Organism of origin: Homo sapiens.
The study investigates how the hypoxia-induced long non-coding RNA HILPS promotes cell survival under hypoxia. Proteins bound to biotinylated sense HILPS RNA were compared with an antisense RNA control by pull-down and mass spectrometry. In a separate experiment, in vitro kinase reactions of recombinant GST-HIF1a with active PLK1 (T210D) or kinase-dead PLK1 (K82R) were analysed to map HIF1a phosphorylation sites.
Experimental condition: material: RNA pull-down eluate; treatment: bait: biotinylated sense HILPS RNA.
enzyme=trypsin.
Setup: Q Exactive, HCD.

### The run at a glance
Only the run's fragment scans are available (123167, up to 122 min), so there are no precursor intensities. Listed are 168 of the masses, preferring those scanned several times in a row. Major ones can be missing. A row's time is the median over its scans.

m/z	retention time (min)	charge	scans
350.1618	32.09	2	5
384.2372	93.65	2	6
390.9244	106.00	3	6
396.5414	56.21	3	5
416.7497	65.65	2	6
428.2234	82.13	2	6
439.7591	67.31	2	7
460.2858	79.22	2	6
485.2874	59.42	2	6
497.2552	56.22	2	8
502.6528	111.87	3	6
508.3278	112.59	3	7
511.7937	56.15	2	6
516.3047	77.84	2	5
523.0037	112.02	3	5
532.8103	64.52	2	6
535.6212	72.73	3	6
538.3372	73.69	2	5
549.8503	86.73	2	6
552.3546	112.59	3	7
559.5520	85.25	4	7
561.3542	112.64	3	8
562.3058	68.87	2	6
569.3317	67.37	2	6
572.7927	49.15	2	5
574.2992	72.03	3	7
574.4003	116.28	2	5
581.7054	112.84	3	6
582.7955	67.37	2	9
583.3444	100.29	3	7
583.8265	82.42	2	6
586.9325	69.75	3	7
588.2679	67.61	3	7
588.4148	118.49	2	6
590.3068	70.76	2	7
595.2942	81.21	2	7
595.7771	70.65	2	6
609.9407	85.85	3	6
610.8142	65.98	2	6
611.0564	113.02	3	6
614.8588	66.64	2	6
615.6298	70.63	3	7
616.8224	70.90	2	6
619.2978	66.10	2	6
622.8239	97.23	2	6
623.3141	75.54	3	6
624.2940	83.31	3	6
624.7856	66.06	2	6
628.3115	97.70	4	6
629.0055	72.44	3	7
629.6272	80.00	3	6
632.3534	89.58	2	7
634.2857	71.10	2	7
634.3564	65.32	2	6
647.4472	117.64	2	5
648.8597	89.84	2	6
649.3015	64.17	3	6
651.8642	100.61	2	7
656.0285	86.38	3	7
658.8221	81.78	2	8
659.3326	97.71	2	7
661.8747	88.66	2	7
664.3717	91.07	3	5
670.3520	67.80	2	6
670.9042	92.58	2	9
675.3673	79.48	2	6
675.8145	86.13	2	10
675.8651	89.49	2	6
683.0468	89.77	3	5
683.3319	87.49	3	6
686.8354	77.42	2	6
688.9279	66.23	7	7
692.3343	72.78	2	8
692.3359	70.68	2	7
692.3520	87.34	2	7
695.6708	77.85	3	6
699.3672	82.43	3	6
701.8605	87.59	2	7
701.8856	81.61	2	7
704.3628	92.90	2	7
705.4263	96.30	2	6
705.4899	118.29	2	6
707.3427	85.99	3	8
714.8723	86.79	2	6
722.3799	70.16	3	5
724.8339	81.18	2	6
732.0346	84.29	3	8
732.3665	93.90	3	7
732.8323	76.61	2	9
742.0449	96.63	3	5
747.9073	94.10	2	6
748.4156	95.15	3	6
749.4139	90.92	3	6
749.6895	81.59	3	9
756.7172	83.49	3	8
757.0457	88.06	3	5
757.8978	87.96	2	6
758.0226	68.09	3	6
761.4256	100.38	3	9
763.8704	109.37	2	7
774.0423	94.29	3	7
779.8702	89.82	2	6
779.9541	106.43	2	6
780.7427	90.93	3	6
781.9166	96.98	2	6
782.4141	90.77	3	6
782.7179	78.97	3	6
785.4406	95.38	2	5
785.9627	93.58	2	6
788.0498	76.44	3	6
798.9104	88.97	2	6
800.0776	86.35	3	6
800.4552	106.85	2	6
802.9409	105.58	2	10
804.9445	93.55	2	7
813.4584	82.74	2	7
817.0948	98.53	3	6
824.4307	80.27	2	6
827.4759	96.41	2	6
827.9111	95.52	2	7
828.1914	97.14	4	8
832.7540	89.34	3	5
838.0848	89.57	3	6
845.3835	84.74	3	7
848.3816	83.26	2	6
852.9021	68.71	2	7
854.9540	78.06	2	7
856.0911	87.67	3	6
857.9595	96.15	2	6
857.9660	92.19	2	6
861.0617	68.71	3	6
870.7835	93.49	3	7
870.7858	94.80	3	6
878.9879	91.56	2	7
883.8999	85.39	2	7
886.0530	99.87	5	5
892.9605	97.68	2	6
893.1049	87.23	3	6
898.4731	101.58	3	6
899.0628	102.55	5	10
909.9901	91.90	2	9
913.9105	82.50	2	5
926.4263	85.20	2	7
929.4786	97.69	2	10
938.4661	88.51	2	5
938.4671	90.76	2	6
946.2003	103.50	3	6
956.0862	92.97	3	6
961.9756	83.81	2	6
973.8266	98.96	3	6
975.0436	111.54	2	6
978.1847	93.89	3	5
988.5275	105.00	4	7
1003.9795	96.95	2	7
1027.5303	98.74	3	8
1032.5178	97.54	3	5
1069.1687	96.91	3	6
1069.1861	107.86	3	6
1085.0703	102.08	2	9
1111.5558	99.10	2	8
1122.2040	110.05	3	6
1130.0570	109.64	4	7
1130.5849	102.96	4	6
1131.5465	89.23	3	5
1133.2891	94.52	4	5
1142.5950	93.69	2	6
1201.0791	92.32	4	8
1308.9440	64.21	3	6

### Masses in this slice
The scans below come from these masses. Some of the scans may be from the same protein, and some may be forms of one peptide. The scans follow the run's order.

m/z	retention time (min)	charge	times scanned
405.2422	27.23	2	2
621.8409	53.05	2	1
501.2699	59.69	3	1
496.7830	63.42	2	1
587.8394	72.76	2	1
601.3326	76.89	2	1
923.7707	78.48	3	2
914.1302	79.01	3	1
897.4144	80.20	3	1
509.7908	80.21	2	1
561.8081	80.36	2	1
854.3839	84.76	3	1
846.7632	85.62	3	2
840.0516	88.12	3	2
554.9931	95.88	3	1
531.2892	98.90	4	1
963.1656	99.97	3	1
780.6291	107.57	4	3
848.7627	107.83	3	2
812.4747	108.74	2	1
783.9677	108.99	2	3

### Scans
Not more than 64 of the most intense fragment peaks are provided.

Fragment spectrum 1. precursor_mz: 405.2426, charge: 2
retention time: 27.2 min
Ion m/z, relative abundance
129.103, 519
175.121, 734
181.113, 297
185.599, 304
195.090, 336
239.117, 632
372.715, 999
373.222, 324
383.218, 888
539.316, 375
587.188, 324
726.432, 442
Assignment: KAVQAHR
Assignment confidence: 0.70
Source protein: Carnitine O-acetyltransferase (CRAT, P43155), if the peptide is right
Ion assignments: y1 = 175.121; y3 = 383.218

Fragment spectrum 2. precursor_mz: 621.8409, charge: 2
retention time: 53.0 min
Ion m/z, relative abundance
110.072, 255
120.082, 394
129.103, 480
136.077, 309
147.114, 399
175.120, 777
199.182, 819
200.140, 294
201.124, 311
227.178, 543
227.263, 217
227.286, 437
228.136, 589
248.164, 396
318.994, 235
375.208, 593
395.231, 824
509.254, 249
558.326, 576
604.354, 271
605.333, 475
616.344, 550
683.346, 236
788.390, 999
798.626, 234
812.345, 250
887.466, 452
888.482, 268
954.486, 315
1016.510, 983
Assignment: IIEVGDTPKDR
Assignment confidence: 0.95
Source protein: Protein transport protein Sec61 subunit alpha isoform 1 (SEC61A1, P61619) (or a close relative)
Ion assignments: y1 = 175.120; y5 = 616.344; y7 = 788.390; y8 = 887.466; y9 = 1016.510; b2 = 227.178; a2 = 199.182

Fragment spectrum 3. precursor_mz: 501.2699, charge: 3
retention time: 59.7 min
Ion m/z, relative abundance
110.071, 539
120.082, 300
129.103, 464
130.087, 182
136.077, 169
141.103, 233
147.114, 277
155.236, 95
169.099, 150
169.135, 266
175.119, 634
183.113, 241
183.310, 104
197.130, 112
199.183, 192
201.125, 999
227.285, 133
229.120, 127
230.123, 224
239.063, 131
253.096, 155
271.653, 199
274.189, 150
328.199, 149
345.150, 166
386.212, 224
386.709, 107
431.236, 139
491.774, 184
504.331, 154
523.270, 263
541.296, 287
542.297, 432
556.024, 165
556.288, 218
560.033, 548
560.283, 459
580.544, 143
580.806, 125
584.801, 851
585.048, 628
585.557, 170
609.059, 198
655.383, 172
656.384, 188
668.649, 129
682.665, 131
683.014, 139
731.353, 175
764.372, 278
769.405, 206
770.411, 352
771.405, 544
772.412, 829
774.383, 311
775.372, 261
Assignment: unidentified

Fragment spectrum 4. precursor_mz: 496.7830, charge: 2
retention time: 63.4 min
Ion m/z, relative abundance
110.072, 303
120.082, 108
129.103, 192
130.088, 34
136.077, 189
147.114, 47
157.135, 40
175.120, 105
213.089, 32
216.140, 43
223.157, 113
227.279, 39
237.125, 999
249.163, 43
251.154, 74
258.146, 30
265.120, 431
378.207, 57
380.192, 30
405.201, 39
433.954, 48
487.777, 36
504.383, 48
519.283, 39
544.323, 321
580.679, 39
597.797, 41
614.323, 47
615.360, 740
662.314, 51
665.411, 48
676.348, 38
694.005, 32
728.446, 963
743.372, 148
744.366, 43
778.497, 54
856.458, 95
Assignment: TYLAGQIAR
Assignment confidence: 0.98
Source protein: 28S rRNA (uridine-N(3))-methyltransferase (SPOUT1, Q5T280)
Ion assignments: y1 = 175.120; y5 = 544.323; y6 = 615.360; y7 = 728.446; b2 = 265.120; b3 = 378.207; a2 = 237.125; precursor-H2O++ = 487.777; imm(Y) = 136.077

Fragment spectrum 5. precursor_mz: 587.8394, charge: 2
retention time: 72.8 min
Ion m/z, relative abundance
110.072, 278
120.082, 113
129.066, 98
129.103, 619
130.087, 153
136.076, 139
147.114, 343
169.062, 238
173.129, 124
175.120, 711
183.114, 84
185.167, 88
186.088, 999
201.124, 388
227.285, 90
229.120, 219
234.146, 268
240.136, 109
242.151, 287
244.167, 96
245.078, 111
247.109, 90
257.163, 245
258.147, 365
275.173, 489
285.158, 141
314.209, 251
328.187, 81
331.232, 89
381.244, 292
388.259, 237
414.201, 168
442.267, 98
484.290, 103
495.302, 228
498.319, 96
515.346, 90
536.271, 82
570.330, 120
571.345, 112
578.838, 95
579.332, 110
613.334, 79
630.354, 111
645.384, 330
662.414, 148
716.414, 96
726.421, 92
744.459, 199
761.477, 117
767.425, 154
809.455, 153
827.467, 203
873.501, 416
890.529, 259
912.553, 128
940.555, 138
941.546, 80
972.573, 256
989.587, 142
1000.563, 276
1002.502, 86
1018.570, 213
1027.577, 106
Assignment: GQVEVFALRR
Assignment confidence: 0.99
Source protein: Glutamate-rich WD repeat-containing protein 1 (GRWD1, Q9BQ67)
Ion assignments: y1 = 175.120; y4 = 515.346; y5 = 662.414; y6 = 761.477; y6++ = 381.244; y7 = 890.529; y8 = 989.587; y8++ = 495.302; b2 = 186.088; b3 = 285.158; b4 = 414.201; b9 = 1000.563; y4-NH3 = 498.319; y5-NH3 = 645.384; y6-NH3 = 744.459; y7-NH3 = 873.501; y8-NH3 = 972.573; b2-NH3 = 169.062; a3 = 257.163; precursor-H2O++ = 578.838; precursor-NH3++ = 579.332; int. VE-CO = 201.124; int. VE = 229.120; int. VEV = 328.187; imm(F) = 120.082

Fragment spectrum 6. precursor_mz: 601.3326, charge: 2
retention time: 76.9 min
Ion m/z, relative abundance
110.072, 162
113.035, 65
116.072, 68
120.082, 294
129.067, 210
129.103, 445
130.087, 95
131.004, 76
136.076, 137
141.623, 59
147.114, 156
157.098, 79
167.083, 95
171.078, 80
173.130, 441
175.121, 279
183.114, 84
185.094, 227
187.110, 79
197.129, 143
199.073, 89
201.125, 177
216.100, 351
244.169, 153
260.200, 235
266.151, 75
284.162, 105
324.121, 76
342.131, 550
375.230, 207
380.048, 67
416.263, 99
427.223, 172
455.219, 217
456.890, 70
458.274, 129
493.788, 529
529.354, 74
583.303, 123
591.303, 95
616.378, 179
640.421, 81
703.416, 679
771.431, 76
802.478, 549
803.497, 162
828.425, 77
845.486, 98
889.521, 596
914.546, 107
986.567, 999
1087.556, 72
Assignment: TNPSVSSLLQR
Assignment confidence: 0.99
Source protein: Gem-associated protein 4 (GEMIN4, P57678)
Ion assignments: y1 = 175.121; y3 = 416.263; y4 = 529.354; y5 = 616.378; y6 = 703.416; y7 = 802.478; y8 = 889.521; y9 = 986.567; y9++ = 493.788; b2 = 216.100; b2-NH3 = 199.073; int. PS-CO = 157.098; int. PS-H2O = 167.083; int. SL-CO = 173.130; int. SL-H2O = 183.114; int. PS = 185.094; int. SV = 187.110; int. SL = 201.125; int. PSV-H2O = 266.151; int. PSV = 284.162

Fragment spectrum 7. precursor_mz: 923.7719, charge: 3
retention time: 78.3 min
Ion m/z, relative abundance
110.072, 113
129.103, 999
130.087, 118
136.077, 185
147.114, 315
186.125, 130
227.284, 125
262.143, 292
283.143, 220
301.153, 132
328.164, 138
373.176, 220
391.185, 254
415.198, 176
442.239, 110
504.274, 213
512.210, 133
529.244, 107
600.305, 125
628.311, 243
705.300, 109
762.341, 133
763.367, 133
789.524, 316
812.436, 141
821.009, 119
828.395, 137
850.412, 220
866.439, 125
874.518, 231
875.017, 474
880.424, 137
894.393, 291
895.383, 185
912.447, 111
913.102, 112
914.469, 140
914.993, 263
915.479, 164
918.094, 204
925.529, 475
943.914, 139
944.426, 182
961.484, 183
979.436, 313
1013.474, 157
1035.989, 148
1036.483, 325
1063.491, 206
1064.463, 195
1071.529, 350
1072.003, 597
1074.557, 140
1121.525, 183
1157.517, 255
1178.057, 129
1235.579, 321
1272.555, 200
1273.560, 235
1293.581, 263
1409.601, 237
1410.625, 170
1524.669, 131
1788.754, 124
Assignment: DGKNNVAIAVTYNHDGSYSMQIEDK
Assignment confidence: 0.99
Source protein: Methylcrotonoyl-CoA carboxylase subunit alpha, mitochondrial (MCCC1, Q96RQ3)
Ion assignments: y1 = 147.114; y2 = 262.143; y3 = 391.185; y4 = 504.274; y6 = 763.367; y7 = 850.412; y8 = 1013.474; y10 = 1157.517; y11 = 1272.555; y12 = 1409.601; y12++ = 705.300; y13++ = 762.341; y15++ = 894.393; y16++ = 943.914; y17++ = 979.436; y18++ = 1035.989; y21++ = 1178.057; b3 = 301.153; b4 = 415.198; b5 = 529.244; b6 = 628.311; b8 = 812.436; b9++ = 442.239; y1-H2O = 129.103; y1-NH3 = 130.087; y3-H2O = 373.176; b3-H2O = 283.143; b5-NH3 = 512.210; b9-NH3 = 866.439; precursor-NH3+++ = 918.094; int. GK = 186.125; int. NNV = 328.164; imm(H) = 110.072; imm(Y) = 136.077; y18++ isotope = 1036.483; y11 isotope = 1273.560

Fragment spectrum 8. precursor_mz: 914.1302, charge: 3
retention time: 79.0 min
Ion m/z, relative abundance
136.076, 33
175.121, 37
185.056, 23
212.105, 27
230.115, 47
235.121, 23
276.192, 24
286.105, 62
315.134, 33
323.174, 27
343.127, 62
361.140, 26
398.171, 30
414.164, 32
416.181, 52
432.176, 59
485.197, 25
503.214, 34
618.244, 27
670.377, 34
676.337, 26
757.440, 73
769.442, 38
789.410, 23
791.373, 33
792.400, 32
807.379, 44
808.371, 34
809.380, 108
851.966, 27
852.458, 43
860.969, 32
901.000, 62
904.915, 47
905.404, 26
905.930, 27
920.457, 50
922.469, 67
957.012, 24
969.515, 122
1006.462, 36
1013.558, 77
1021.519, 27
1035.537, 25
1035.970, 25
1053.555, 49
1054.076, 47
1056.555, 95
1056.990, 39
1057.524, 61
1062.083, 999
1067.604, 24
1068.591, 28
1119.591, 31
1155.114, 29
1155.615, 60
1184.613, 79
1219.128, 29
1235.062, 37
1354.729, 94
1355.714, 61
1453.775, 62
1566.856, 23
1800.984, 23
Assignment: DSTGAADPPQPHIVGIQSPDQQAALAR
Assignment confidence: 0.99
Source protein: Evolutionarily conserved signaling intermediate in Toll pathway, mitochondrial (ECSIT, Q9BQ95)
Ion assignments: y1 = 175.121; y7 = 757.440; y9 = 969.515; y10 = 1056.555; y11 = 1184.613; y13 = 1354.729; y14 = 1453.775; y15 = 1566.856; y16++ = 852.458; y17 = 1800.984; y17++ = 901.000; y19++ = 1013.558; y20++ = 1062.083; y21++ = 1119.591; y22++ = 1155.114; y24++ = 1219.128; b4 = 361.140; b5 = 432.176; b6 = 503.214; b7 = 618.244; y20-NH3++ = 1053.555; b2-H2O = 185.056; b3-H2O = 286.105; b4-H2O = 343.127; b5-H2O = 414.164; b6-H2O = 485.197; int. TGA-H2O = 212.105; int. TGA = 230.115; int. PH = 235.121; int. GAAD = 315.134; int. PPQ = 323.174; int. PPQPHI = 670.377; y22++ isotope = 1155.615

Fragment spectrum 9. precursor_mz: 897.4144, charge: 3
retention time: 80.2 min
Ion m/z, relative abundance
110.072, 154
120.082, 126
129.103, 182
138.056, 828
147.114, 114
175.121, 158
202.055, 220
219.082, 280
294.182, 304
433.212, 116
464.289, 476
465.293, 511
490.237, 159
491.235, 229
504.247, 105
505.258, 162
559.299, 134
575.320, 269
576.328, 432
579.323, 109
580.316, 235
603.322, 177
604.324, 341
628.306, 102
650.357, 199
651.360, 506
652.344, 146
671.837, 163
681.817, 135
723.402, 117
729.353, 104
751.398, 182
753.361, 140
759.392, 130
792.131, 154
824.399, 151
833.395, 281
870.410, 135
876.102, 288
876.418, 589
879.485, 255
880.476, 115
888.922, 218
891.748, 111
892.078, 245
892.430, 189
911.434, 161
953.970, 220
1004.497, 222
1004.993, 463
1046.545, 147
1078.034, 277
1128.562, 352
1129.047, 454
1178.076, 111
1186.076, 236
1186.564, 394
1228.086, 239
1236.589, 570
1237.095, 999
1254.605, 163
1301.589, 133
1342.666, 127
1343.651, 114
Assignment: AM(ox)TDTFTLQAHDQFSPFSSSSGRR
Assignment confidence: 0.90
Source protein: Methylcrotonoyl-CoA carboxylase subunit alpha, mitochondrial (MCCC1, Q96RQ3)
Ion assignments: y1 = 175.121; y12 = 1342.666; y12++ = 671.837; y13++ = 729.353; y15++ = 833.395; y17++ = 953.970; y18++ = 1004.497; y19++ = 1078.034; y20++ = 1128.562; y21++ = 1186.076; y22++ = 1236.589; b2 = 219.082; y15-H2O++ = 824.399; y16-NH3++ = 888.922; y22-NH3++ = 1228.086; y23-NH3++ = 1301.589; precursor-NH3+++ = 891.748; imm(H) = 110.072; imm(F) = 120.082; precursor-NH3+++ isotope = 892.078; y18++ isotope = 1004.993; y22++ isotope = 1237.095

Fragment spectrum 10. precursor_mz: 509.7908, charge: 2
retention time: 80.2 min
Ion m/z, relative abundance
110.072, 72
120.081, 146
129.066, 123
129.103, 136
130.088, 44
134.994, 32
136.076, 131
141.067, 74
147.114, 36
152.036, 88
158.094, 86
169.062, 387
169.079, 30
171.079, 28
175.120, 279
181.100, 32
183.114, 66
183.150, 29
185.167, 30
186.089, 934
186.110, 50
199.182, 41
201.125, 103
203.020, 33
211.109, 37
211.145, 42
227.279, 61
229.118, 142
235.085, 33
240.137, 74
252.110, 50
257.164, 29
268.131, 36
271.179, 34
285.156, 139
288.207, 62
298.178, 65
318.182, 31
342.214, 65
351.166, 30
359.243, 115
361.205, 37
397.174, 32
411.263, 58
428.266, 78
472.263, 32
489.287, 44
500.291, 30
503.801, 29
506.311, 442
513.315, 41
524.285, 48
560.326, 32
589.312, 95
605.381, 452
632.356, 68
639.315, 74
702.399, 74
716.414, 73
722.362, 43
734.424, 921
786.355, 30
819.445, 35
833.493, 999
Compared with scan 5, the neutral mass is about 156.10 Da lighter. The peaks in common include scan 5's b2, b3 and y1. Moved by the same mass: that scan's y4 to 359.243 (y3 here), y5 to 506.311 (y4 here), y6 to 605.381 (y5 here), y7 to 734.424 (y6 here), y8 to 833.493 (y7 here).
Assignment: GQVEVFALR
Assignment confidence: 0.99
Source protein: Glutamate-rich WD repeat-containing protein 1 (GRWD1, Q9BQ67)
Ion assignments: y1 = 175.120; y2 = 288.207; y3 = 359.243; y4 = 506.311; y5 = 605.381; y6 = 734.424; y7 = 833.493; b2 = 186.089; b3 = 285.156; y2-NH3 = 271.179; y3-NH3 = 342.214; y4-NH3 = 489.287; y6-H2O = 716.414; b2-NH3 = 169.062; b3-NH3 = 268.131; b4-NH3 = 397.174; a2 = 158.094; a3 = 257.164; int. VE-CO = 201.125; int. VE-H2O = 211.109; int. VE = 229.118; int. VFA = 318.182; imm(F) = 120.081

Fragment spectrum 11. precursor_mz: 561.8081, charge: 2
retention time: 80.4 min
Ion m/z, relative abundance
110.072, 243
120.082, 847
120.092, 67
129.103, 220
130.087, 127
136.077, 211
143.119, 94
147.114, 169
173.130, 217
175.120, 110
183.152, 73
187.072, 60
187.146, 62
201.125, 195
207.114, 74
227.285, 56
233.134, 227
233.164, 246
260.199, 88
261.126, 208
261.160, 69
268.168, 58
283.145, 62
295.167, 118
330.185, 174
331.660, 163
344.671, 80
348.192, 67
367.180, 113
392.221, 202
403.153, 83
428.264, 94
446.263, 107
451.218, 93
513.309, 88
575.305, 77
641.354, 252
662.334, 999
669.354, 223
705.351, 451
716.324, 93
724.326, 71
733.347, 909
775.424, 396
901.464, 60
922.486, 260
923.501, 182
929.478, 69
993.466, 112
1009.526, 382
Assignment: LSFISEGEIK
Assignment confidence: 0.99
Source protein: LINE-1 retrotransposable element ORF1 protein (L1RE1, Q9UN81)
Ion assignments: y1 = 147.114; y2 = 260.199; y4 = 446.263; y5 = 575.305; y6 = 662.334; y7 = 775.424; y8 = 922.486; y9 = 1009.526; b2 = 201.125; b3 = 348.192; y1-H2O = 129.103; y1-NH3 = 130.087; b3-H2O = 330.185; a2 = 173.130; int. EG = 187.072; int. FI = 261.160; imm(F) = 120.082

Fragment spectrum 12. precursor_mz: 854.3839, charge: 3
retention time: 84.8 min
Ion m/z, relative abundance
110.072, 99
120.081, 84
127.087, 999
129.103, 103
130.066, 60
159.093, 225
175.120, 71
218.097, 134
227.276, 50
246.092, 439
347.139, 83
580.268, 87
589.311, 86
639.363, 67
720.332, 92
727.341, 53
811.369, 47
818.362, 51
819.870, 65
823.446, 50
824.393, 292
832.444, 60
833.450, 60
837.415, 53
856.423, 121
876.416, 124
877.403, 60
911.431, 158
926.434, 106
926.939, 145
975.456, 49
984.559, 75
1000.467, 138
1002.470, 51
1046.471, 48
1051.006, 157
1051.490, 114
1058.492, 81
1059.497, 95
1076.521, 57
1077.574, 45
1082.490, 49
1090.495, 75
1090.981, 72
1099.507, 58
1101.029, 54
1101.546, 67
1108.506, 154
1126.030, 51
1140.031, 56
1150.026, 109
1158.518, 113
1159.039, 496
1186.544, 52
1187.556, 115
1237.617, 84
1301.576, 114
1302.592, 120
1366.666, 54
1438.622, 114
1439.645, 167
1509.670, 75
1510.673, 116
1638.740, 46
Assignment: (carb)-AMTDTFTLQAHDQFSPFSSSSGR
Assignment confidence: 0.85
Source protein: Methylcrotonoyl-CoA carboxylase subunit alpha, mitochondrial (MCCC1, Q96RQ3)
Ion assignments: y1 = 175.120; y6 = 580.268; y7 = 727.341; y8 = 824.393; y9 = 911.431; y10 = 1058.492; y11 = 1186.544; y12 = 1301.576; y13 = 1438.622; y14 = 1509.670; y17++ = 926.434; y21++ = 1158.518; b2 = 246.092; b3 = 347.139; y20-NH3++ = 1099.507; y21-NH3++ = 1150.026; a2 = 218.097; imm(H) = 110.072; imm(F) = 120.081; y17++ isotope = 926.939; y10 isotope = 1059.497; y14 isotope = 1510.673

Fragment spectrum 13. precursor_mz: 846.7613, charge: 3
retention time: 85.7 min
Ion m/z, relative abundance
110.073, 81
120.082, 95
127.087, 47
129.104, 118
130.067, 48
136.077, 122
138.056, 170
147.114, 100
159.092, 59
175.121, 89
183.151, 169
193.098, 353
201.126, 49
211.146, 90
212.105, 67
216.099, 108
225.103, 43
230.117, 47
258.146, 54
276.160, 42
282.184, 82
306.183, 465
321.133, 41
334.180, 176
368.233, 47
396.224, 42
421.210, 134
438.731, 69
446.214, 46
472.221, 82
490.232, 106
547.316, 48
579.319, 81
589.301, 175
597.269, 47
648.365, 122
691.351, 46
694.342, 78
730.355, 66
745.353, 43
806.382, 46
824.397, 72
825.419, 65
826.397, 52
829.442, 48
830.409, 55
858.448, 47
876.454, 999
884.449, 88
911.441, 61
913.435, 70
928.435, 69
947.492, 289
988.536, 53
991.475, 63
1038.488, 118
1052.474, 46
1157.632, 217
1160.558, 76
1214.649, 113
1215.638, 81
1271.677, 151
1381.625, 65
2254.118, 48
Assignment: (cam)-YLSSVSSQETQGGPLAPMTGTIEK
Assignment confidence: 0.70
Source protein: Methylcrotonoyl-CoA carboxylase subunit alpha, mitochondrial (MCCC1, Q96RQ3), if the peptide is right
Ion assignments: y1 = 147.114; y2 = 276.160; y5 = 547.316; y6 = 648.365; y8 = 876.454; y8++ = 438.731; y9 = 947.492; y11 = 1157.632; y11++ = 579.319; y12 = 1214.649; y13 = 1271.677; b2 = 334.180; b3 = 421.210; b6 = 694.342; b9 = 1038.488; b13 = 1381.625; y1-H2O = 129.104; y2-H2O = 258.146; y2-NH3++ = 130.067; y8-H2O = 858.448; b4-H2O = 490.232; b5-H2O = 589.301; a1 = 193.098; a2 = 306.183; int. PL-CO = 183.151; int. LS = 201.126; int. PL = 211.146; int. GGP = 212.105; int. SQ = 216.099; int. TQ = 230.117; int. PLA = 282.184; imm(Y) = 136.077

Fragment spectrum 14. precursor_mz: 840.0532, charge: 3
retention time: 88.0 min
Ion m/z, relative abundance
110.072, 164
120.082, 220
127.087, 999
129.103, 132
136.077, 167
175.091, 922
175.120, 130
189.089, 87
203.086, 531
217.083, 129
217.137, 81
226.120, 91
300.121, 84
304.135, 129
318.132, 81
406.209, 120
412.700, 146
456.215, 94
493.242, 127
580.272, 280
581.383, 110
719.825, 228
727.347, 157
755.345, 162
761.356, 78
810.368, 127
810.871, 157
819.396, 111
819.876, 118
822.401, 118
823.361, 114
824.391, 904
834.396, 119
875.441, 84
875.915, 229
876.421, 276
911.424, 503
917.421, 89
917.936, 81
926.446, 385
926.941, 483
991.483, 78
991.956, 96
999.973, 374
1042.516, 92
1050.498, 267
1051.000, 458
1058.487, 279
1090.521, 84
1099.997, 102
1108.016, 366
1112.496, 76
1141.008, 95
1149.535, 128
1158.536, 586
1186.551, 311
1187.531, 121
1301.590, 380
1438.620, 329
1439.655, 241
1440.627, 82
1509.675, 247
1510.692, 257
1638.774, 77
Against scan 12, the neutral mass is about 42.99 Da lighter. Recurring here: scan 12's y9, y10, y11, y12, y13, y14, y17++ and y21++.
Assignment: AMTDTFTLQAHDQFSPFSSSSGR
Assignment confidence: 0.99
Source protein: Methylcrotonoyl-CoA carboxylase subunit alpha, mitochondrial (MCCC1, Q96RQ3)
Ion assignments: y1 = 175.120; y4 = 406.209; y5 = 493.242; y6 = 580.272; y7 = 727.347; y8 = 824.391; y8++ = 412.700; y9 = 911.424; y9++ = 456.215; y10 = 1058.487; y11 = 1186.551; y12 = 1301.590; y13 = 1438.620; y13++ = 719.825; y14 = 1509.675; y14++ = 755.345; y16++ = 875.915; y17++ = 926.446; y18++ = 999.973; y19++ = 1050.498; y20++ = 1108.016; y21++ = 1158.536; b2 = 203.086; b3 = 304.135; y15-H2O++ = 810.368; y15-NH3++ = 810.871; y17-H2O++ = 917.421; y17-NH3++ = 917.936; y21-H2O++ = 1149.535; a2 = 175.091; int. TD-CO = 189.089; int. TD = 217.083; int. TDT-H2O = 300.121; int. TDT = 318.132; imm(H) = 110.072; imm(F) = 120.082; y16++ isotope = 876.421; y17++ isotope = 926.941; y19++ isotope = 1051.000

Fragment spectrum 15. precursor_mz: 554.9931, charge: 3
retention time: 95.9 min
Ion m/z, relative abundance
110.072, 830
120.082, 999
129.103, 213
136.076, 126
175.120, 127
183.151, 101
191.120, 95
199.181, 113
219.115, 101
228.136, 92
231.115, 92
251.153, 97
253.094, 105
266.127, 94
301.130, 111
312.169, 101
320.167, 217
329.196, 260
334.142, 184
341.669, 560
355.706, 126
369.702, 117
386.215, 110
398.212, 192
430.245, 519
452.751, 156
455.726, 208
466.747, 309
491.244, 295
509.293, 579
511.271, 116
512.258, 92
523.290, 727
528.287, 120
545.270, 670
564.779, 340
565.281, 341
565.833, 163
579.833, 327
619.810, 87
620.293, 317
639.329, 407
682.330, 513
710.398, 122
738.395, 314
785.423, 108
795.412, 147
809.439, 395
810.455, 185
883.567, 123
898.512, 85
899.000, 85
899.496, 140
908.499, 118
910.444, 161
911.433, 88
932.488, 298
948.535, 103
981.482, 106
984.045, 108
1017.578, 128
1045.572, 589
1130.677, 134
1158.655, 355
Assignment: unidentified

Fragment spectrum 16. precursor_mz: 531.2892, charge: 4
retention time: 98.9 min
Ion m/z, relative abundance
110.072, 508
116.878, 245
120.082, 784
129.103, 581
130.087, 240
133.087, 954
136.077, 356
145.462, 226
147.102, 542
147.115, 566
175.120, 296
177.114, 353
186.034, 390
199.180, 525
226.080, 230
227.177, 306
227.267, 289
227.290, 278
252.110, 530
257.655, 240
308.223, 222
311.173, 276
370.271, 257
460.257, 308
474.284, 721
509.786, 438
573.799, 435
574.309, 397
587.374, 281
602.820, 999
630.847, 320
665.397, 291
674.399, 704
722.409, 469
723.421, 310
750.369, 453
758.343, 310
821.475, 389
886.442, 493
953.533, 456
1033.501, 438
Assignment: HNPARPVFVEGPFSLWLR
Assignment confidence: 0.99
Source protein: Evolutionarily conserved signaling intermediate in Toll pathway, mitochondrial (ECSIT, Q9BQ95)
Ion assignments: y1 = 175.120; y3 = 474.284; y4 = 587.374; y5 = 674.399; y6 = 821.475; b2 = 252.110; b8++ = 460.257; b9++ = 509.786; b10++ = 574.309; b11++ = 602.820; imm(H) = 110.072; imm(F) = 120.082

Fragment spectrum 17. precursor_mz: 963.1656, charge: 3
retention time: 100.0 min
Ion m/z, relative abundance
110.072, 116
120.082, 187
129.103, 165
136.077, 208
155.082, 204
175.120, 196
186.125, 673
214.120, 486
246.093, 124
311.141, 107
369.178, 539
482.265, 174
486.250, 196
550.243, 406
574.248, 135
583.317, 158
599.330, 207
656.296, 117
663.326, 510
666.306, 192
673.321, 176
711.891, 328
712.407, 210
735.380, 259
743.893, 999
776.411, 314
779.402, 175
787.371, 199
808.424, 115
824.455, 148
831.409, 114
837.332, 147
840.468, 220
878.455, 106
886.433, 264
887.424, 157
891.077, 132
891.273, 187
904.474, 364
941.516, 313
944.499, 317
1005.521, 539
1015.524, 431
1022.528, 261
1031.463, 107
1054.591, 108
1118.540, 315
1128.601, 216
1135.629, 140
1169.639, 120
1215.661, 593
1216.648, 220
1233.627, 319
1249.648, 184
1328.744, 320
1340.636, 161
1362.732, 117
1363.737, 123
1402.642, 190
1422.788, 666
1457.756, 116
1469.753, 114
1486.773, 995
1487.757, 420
Assignment: KLPEEHARFYSAEISLALNYLHER via the M+1 peak
Assignment confidence: 0.90
Source protein: Protein kinase C iota type (PRKCI, P41743)
Ion assignments: y1 = 175.120; y6 = 831.409; y7 = 944.499; y8 = 1015.524; y9 = 1128.601; y10 = 1215.661; y11 = 1328.744; y12 = 1457.756; y14++ = 808.424; y10-H2O++ = 599.330; imm(H) = 110.072; imm(F) = 120.082; imm(Y) = 136.077

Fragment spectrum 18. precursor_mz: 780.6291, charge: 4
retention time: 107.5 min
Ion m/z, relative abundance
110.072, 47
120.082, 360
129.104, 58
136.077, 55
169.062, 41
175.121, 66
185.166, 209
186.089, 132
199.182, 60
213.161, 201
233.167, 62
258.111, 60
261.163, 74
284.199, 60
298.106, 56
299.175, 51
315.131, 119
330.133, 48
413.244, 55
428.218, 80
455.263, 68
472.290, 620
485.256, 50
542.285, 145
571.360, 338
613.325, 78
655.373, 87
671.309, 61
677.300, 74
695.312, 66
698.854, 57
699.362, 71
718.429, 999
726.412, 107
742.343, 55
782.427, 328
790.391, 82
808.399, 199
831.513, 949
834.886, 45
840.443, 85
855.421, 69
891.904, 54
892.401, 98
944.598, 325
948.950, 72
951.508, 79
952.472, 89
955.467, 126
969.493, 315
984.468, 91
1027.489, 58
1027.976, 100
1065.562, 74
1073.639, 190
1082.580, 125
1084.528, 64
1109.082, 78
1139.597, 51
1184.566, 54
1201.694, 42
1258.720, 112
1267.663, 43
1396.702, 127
Assignment: unidentified

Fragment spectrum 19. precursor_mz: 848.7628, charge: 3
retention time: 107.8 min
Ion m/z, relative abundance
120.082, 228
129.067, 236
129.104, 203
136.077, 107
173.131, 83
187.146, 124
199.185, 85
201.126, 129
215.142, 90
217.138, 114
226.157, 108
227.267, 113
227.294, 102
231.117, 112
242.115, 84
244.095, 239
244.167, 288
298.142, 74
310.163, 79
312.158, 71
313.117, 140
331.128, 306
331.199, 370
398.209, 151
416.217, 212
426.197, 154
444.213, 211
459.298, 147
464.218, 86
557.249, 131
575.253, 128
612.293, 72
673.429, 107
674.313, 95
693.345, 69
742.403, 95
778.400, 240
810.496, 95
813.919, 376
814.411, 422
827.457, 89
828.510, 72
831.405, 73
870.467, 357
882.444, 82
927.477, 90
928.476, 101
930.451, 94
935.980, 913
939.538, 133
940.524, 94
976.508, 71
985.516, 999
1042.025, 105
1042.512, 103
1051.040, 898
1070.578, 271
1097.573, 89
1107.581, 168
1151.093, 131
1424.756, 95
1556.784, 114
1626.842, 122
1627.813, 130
Assignment: AGDSLMVMIAMK(bio)MEHTIKSPK
Assignment confidence: 0.90
Source protein: Methylcrotonoyl-CoA carboxylase subunit alpha, mitochondrial (MCCC1, Q96RQ3)
Ion assignments: y2 = 244.167; y3 = 331.199; y4 = 459.298; y6 = 673.429; y7 = 810.496; y8 = 939.538; y9 = 1070.578; y10 = 1424.756; y11++ = 778.400; y12 = 1626.842; y12++ = 813.919; y13++ = 870.467; y14++ = 935.980; y15++ = 985.516; y16++ = 1051.040; y17++ = 1107.581; y18++ = 1151.093; b2 = 129.067; b3 = 244.095; b4 = 331.128; b5 = 444.213; b6 = 575.253; b7 = 674.313; y1-H2O = 129.104; y2-H2O = 226.157; y14-NH3++ = 927.477; y15-H2O++ = 976.508; y16-H2O++ = 1042.025; y16-NH3++ = 1042.512; b4-H2O = 313.117; b5-H2O = 426.197; b6-H2O = 557.249; a5 = 416.217; int. SL-CO = 173.131; int. TI-CO = 187.146; int. SL = 201.126; int. TI = 215.142; int. MV = 231.117

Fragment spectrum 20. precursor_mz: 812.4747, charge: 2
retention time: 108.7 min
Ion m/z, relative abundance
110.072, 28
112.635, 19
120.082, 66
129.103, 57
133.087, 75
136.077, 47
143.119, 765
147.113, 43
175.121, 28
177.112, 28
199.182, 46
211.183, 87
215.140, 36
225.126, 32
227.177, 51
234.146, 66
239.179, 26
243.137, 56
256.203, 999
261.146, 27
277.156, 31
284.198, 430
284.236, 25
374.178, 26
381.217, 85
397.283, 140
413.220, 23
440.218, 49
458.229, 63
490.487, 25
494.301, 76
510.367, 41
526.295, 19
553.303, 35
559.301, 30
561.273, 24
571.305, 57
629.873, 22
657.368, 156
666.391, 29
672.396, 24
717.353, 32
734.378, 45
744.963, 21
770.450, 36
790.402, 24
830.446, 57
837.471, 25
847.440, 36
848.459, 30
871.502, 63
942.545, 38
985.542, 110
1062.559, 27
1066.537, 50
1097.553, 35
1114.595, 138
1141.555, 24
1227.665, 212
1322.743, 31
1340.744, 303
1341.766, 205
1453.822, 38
Assignment: (cam)-LIILENTIYLFSK
Assignment confidence: 0.80
Source protein: Methylcrotonoyl-CoA carboxylase subunit alpha, mitochondrial (MCCC1, Q96RQ3), if the peptide is right
Ion assignments: y1 = 147.113; y2 = 234.146; y3 = 381.217; y4 = 494.301; y5 = 657.368; y6 = 770.450; y7 = 871.502; y8 = 985.542; y9 = 1114.595; y10 = 1227.665; y11 = 1340.744; y12 = 1453.822; b2 = 284.198; b3 = 397.283; b4 = 510.367; y1-H2O = 129.103; y9-NH3 = 1097.553; y11-H2O = 1322.743; b7-NH3 = 837.471; a1 = 143.119; a2 = 256.203; int. II-CO = 199.182; int. TI = 215.140; int. LE-H2O = 225.126; int. II = 227.177; int. LE = 243.137; int. IY = 277.156; int. LENT = 458.229; imm(F) = 120.082; imm(Y) = 136.077

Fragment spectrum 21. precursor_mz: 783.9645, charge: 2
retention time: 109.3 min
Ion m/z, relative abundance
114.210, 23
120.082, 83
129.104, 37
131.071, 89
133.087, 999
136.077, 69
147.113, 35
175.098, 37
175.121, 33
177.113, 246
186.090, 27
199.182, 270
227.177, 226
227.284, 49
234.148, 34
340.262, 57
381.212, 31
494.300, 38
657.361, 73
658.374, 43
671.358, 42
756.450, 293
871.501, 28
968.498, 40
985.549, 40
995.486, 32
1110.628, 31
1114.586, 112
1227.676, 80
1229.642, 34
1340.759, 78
Assignment: LIILENTIYLFSK
Assignment confidence: 0.99
Source protein: Methylcrotonoyl-CoA carboxylase subunit alpha, mitochondrial (MCCC1, Q96RQ3)
Ion assignments: y1 = 147.113; y2 = 234.148; y3 = 381.212; y4 = 494.300; y5 = 657.361; y7 = 871.501; y8 = 985.549; y9 = 1114.586; y10 = 1227.676; y11 = 1340.759; b2 = 227.177; b3 = 340.262; y1-H2O = 129.104; y8-NH3 = 968.498; a2 = 199.182; imm(F) = 120.082; imm(Y) = 136.077

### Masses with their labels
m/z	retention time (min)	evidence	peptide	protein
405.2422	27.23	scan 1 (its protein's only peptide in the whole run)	KAVQAHR (uncertain)	CRAT, if the peptide is right (rests on one peptide)
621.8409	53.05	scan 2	IIEVGDTPKDR	SEC61A1 (or a close relative)
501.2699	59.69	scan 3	unknown	-
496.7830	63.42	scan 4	TYLAGQIAR	SPOUT1
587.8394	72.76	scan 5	GQVEVFALRR	GRWD1
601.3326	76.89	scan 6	TNPSVSSLLQR	GEMIN4
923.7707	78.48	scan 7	DGKNNVAIAVTYNHDGSYSMQIEDK	MCCC1
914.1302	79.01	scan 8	DSTGAADPPQPHIVGIQSPDQQAALAR	ECSIT
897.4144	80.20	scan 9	AM(ox)TDTFTLQAHDQFSPFSSSSGRR	MCCC1
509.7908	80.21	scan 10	GQVEVFALR	GRWD1
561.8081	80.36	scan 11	LSFISEGEIK	L1RE1
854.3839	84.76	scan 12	(carb)-AMTDTFTLQAHDQFSPFSSSSGR	MCCC1
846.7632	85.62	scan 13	(cam)-YLSSVSSQETQGGPLAPMTGTIEK (uncertain)	MCCC1, if the peptide is right
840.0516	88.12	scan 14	AMTDTFTLQAHDQFSPFSSSSGR	MCCC1
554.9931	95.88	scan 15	unknown	-
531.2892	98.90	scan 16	HNPARPVFVEGPFSLWLR	ECSIT
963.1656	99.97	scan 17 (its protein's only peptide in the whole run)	KLPEEHARFYSAEISLALNYLHER via the M+1 peak	PRKCI (rests on one peptide)
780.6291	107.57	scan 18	unknown	-
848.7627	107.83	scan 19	AGDSLMVMIAMK(bio)MEHTIKSPK	MCCC1
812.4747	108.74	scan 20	(cam)-LIILENTIYLFSK (uncertain)	MCCC1, if the peptide is right
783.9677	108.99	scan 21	LIILENTIYLFSK	MCCC1

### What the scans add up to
- Scans 5 and 10: 2 peptides of Glutamate-rich WD repeat-containing protein 1 (GRWD1, Q9BQ67). These scans cover residues 173-182 of its 446 residues.
- Scans 7, 9, 12, 14, 19 and 21: 5 peptides of Methylcrotonoyl-CoA carboxylase subunit alpha, mitochondrial (MCCC1, Q96RQ3). These scans cover residues 521-544, 557-581, 611-623 and 670-690 of its 725 residues. Scans 13 and 20 may belong here too.
- Scans 8 and 16: 2 peptides of Evolutionarily conserved signaling intermediate in Toll pathway, mitochondrial (ECSIT, Q9BQ95). These scans cover residues 252-296 of its 431 residues.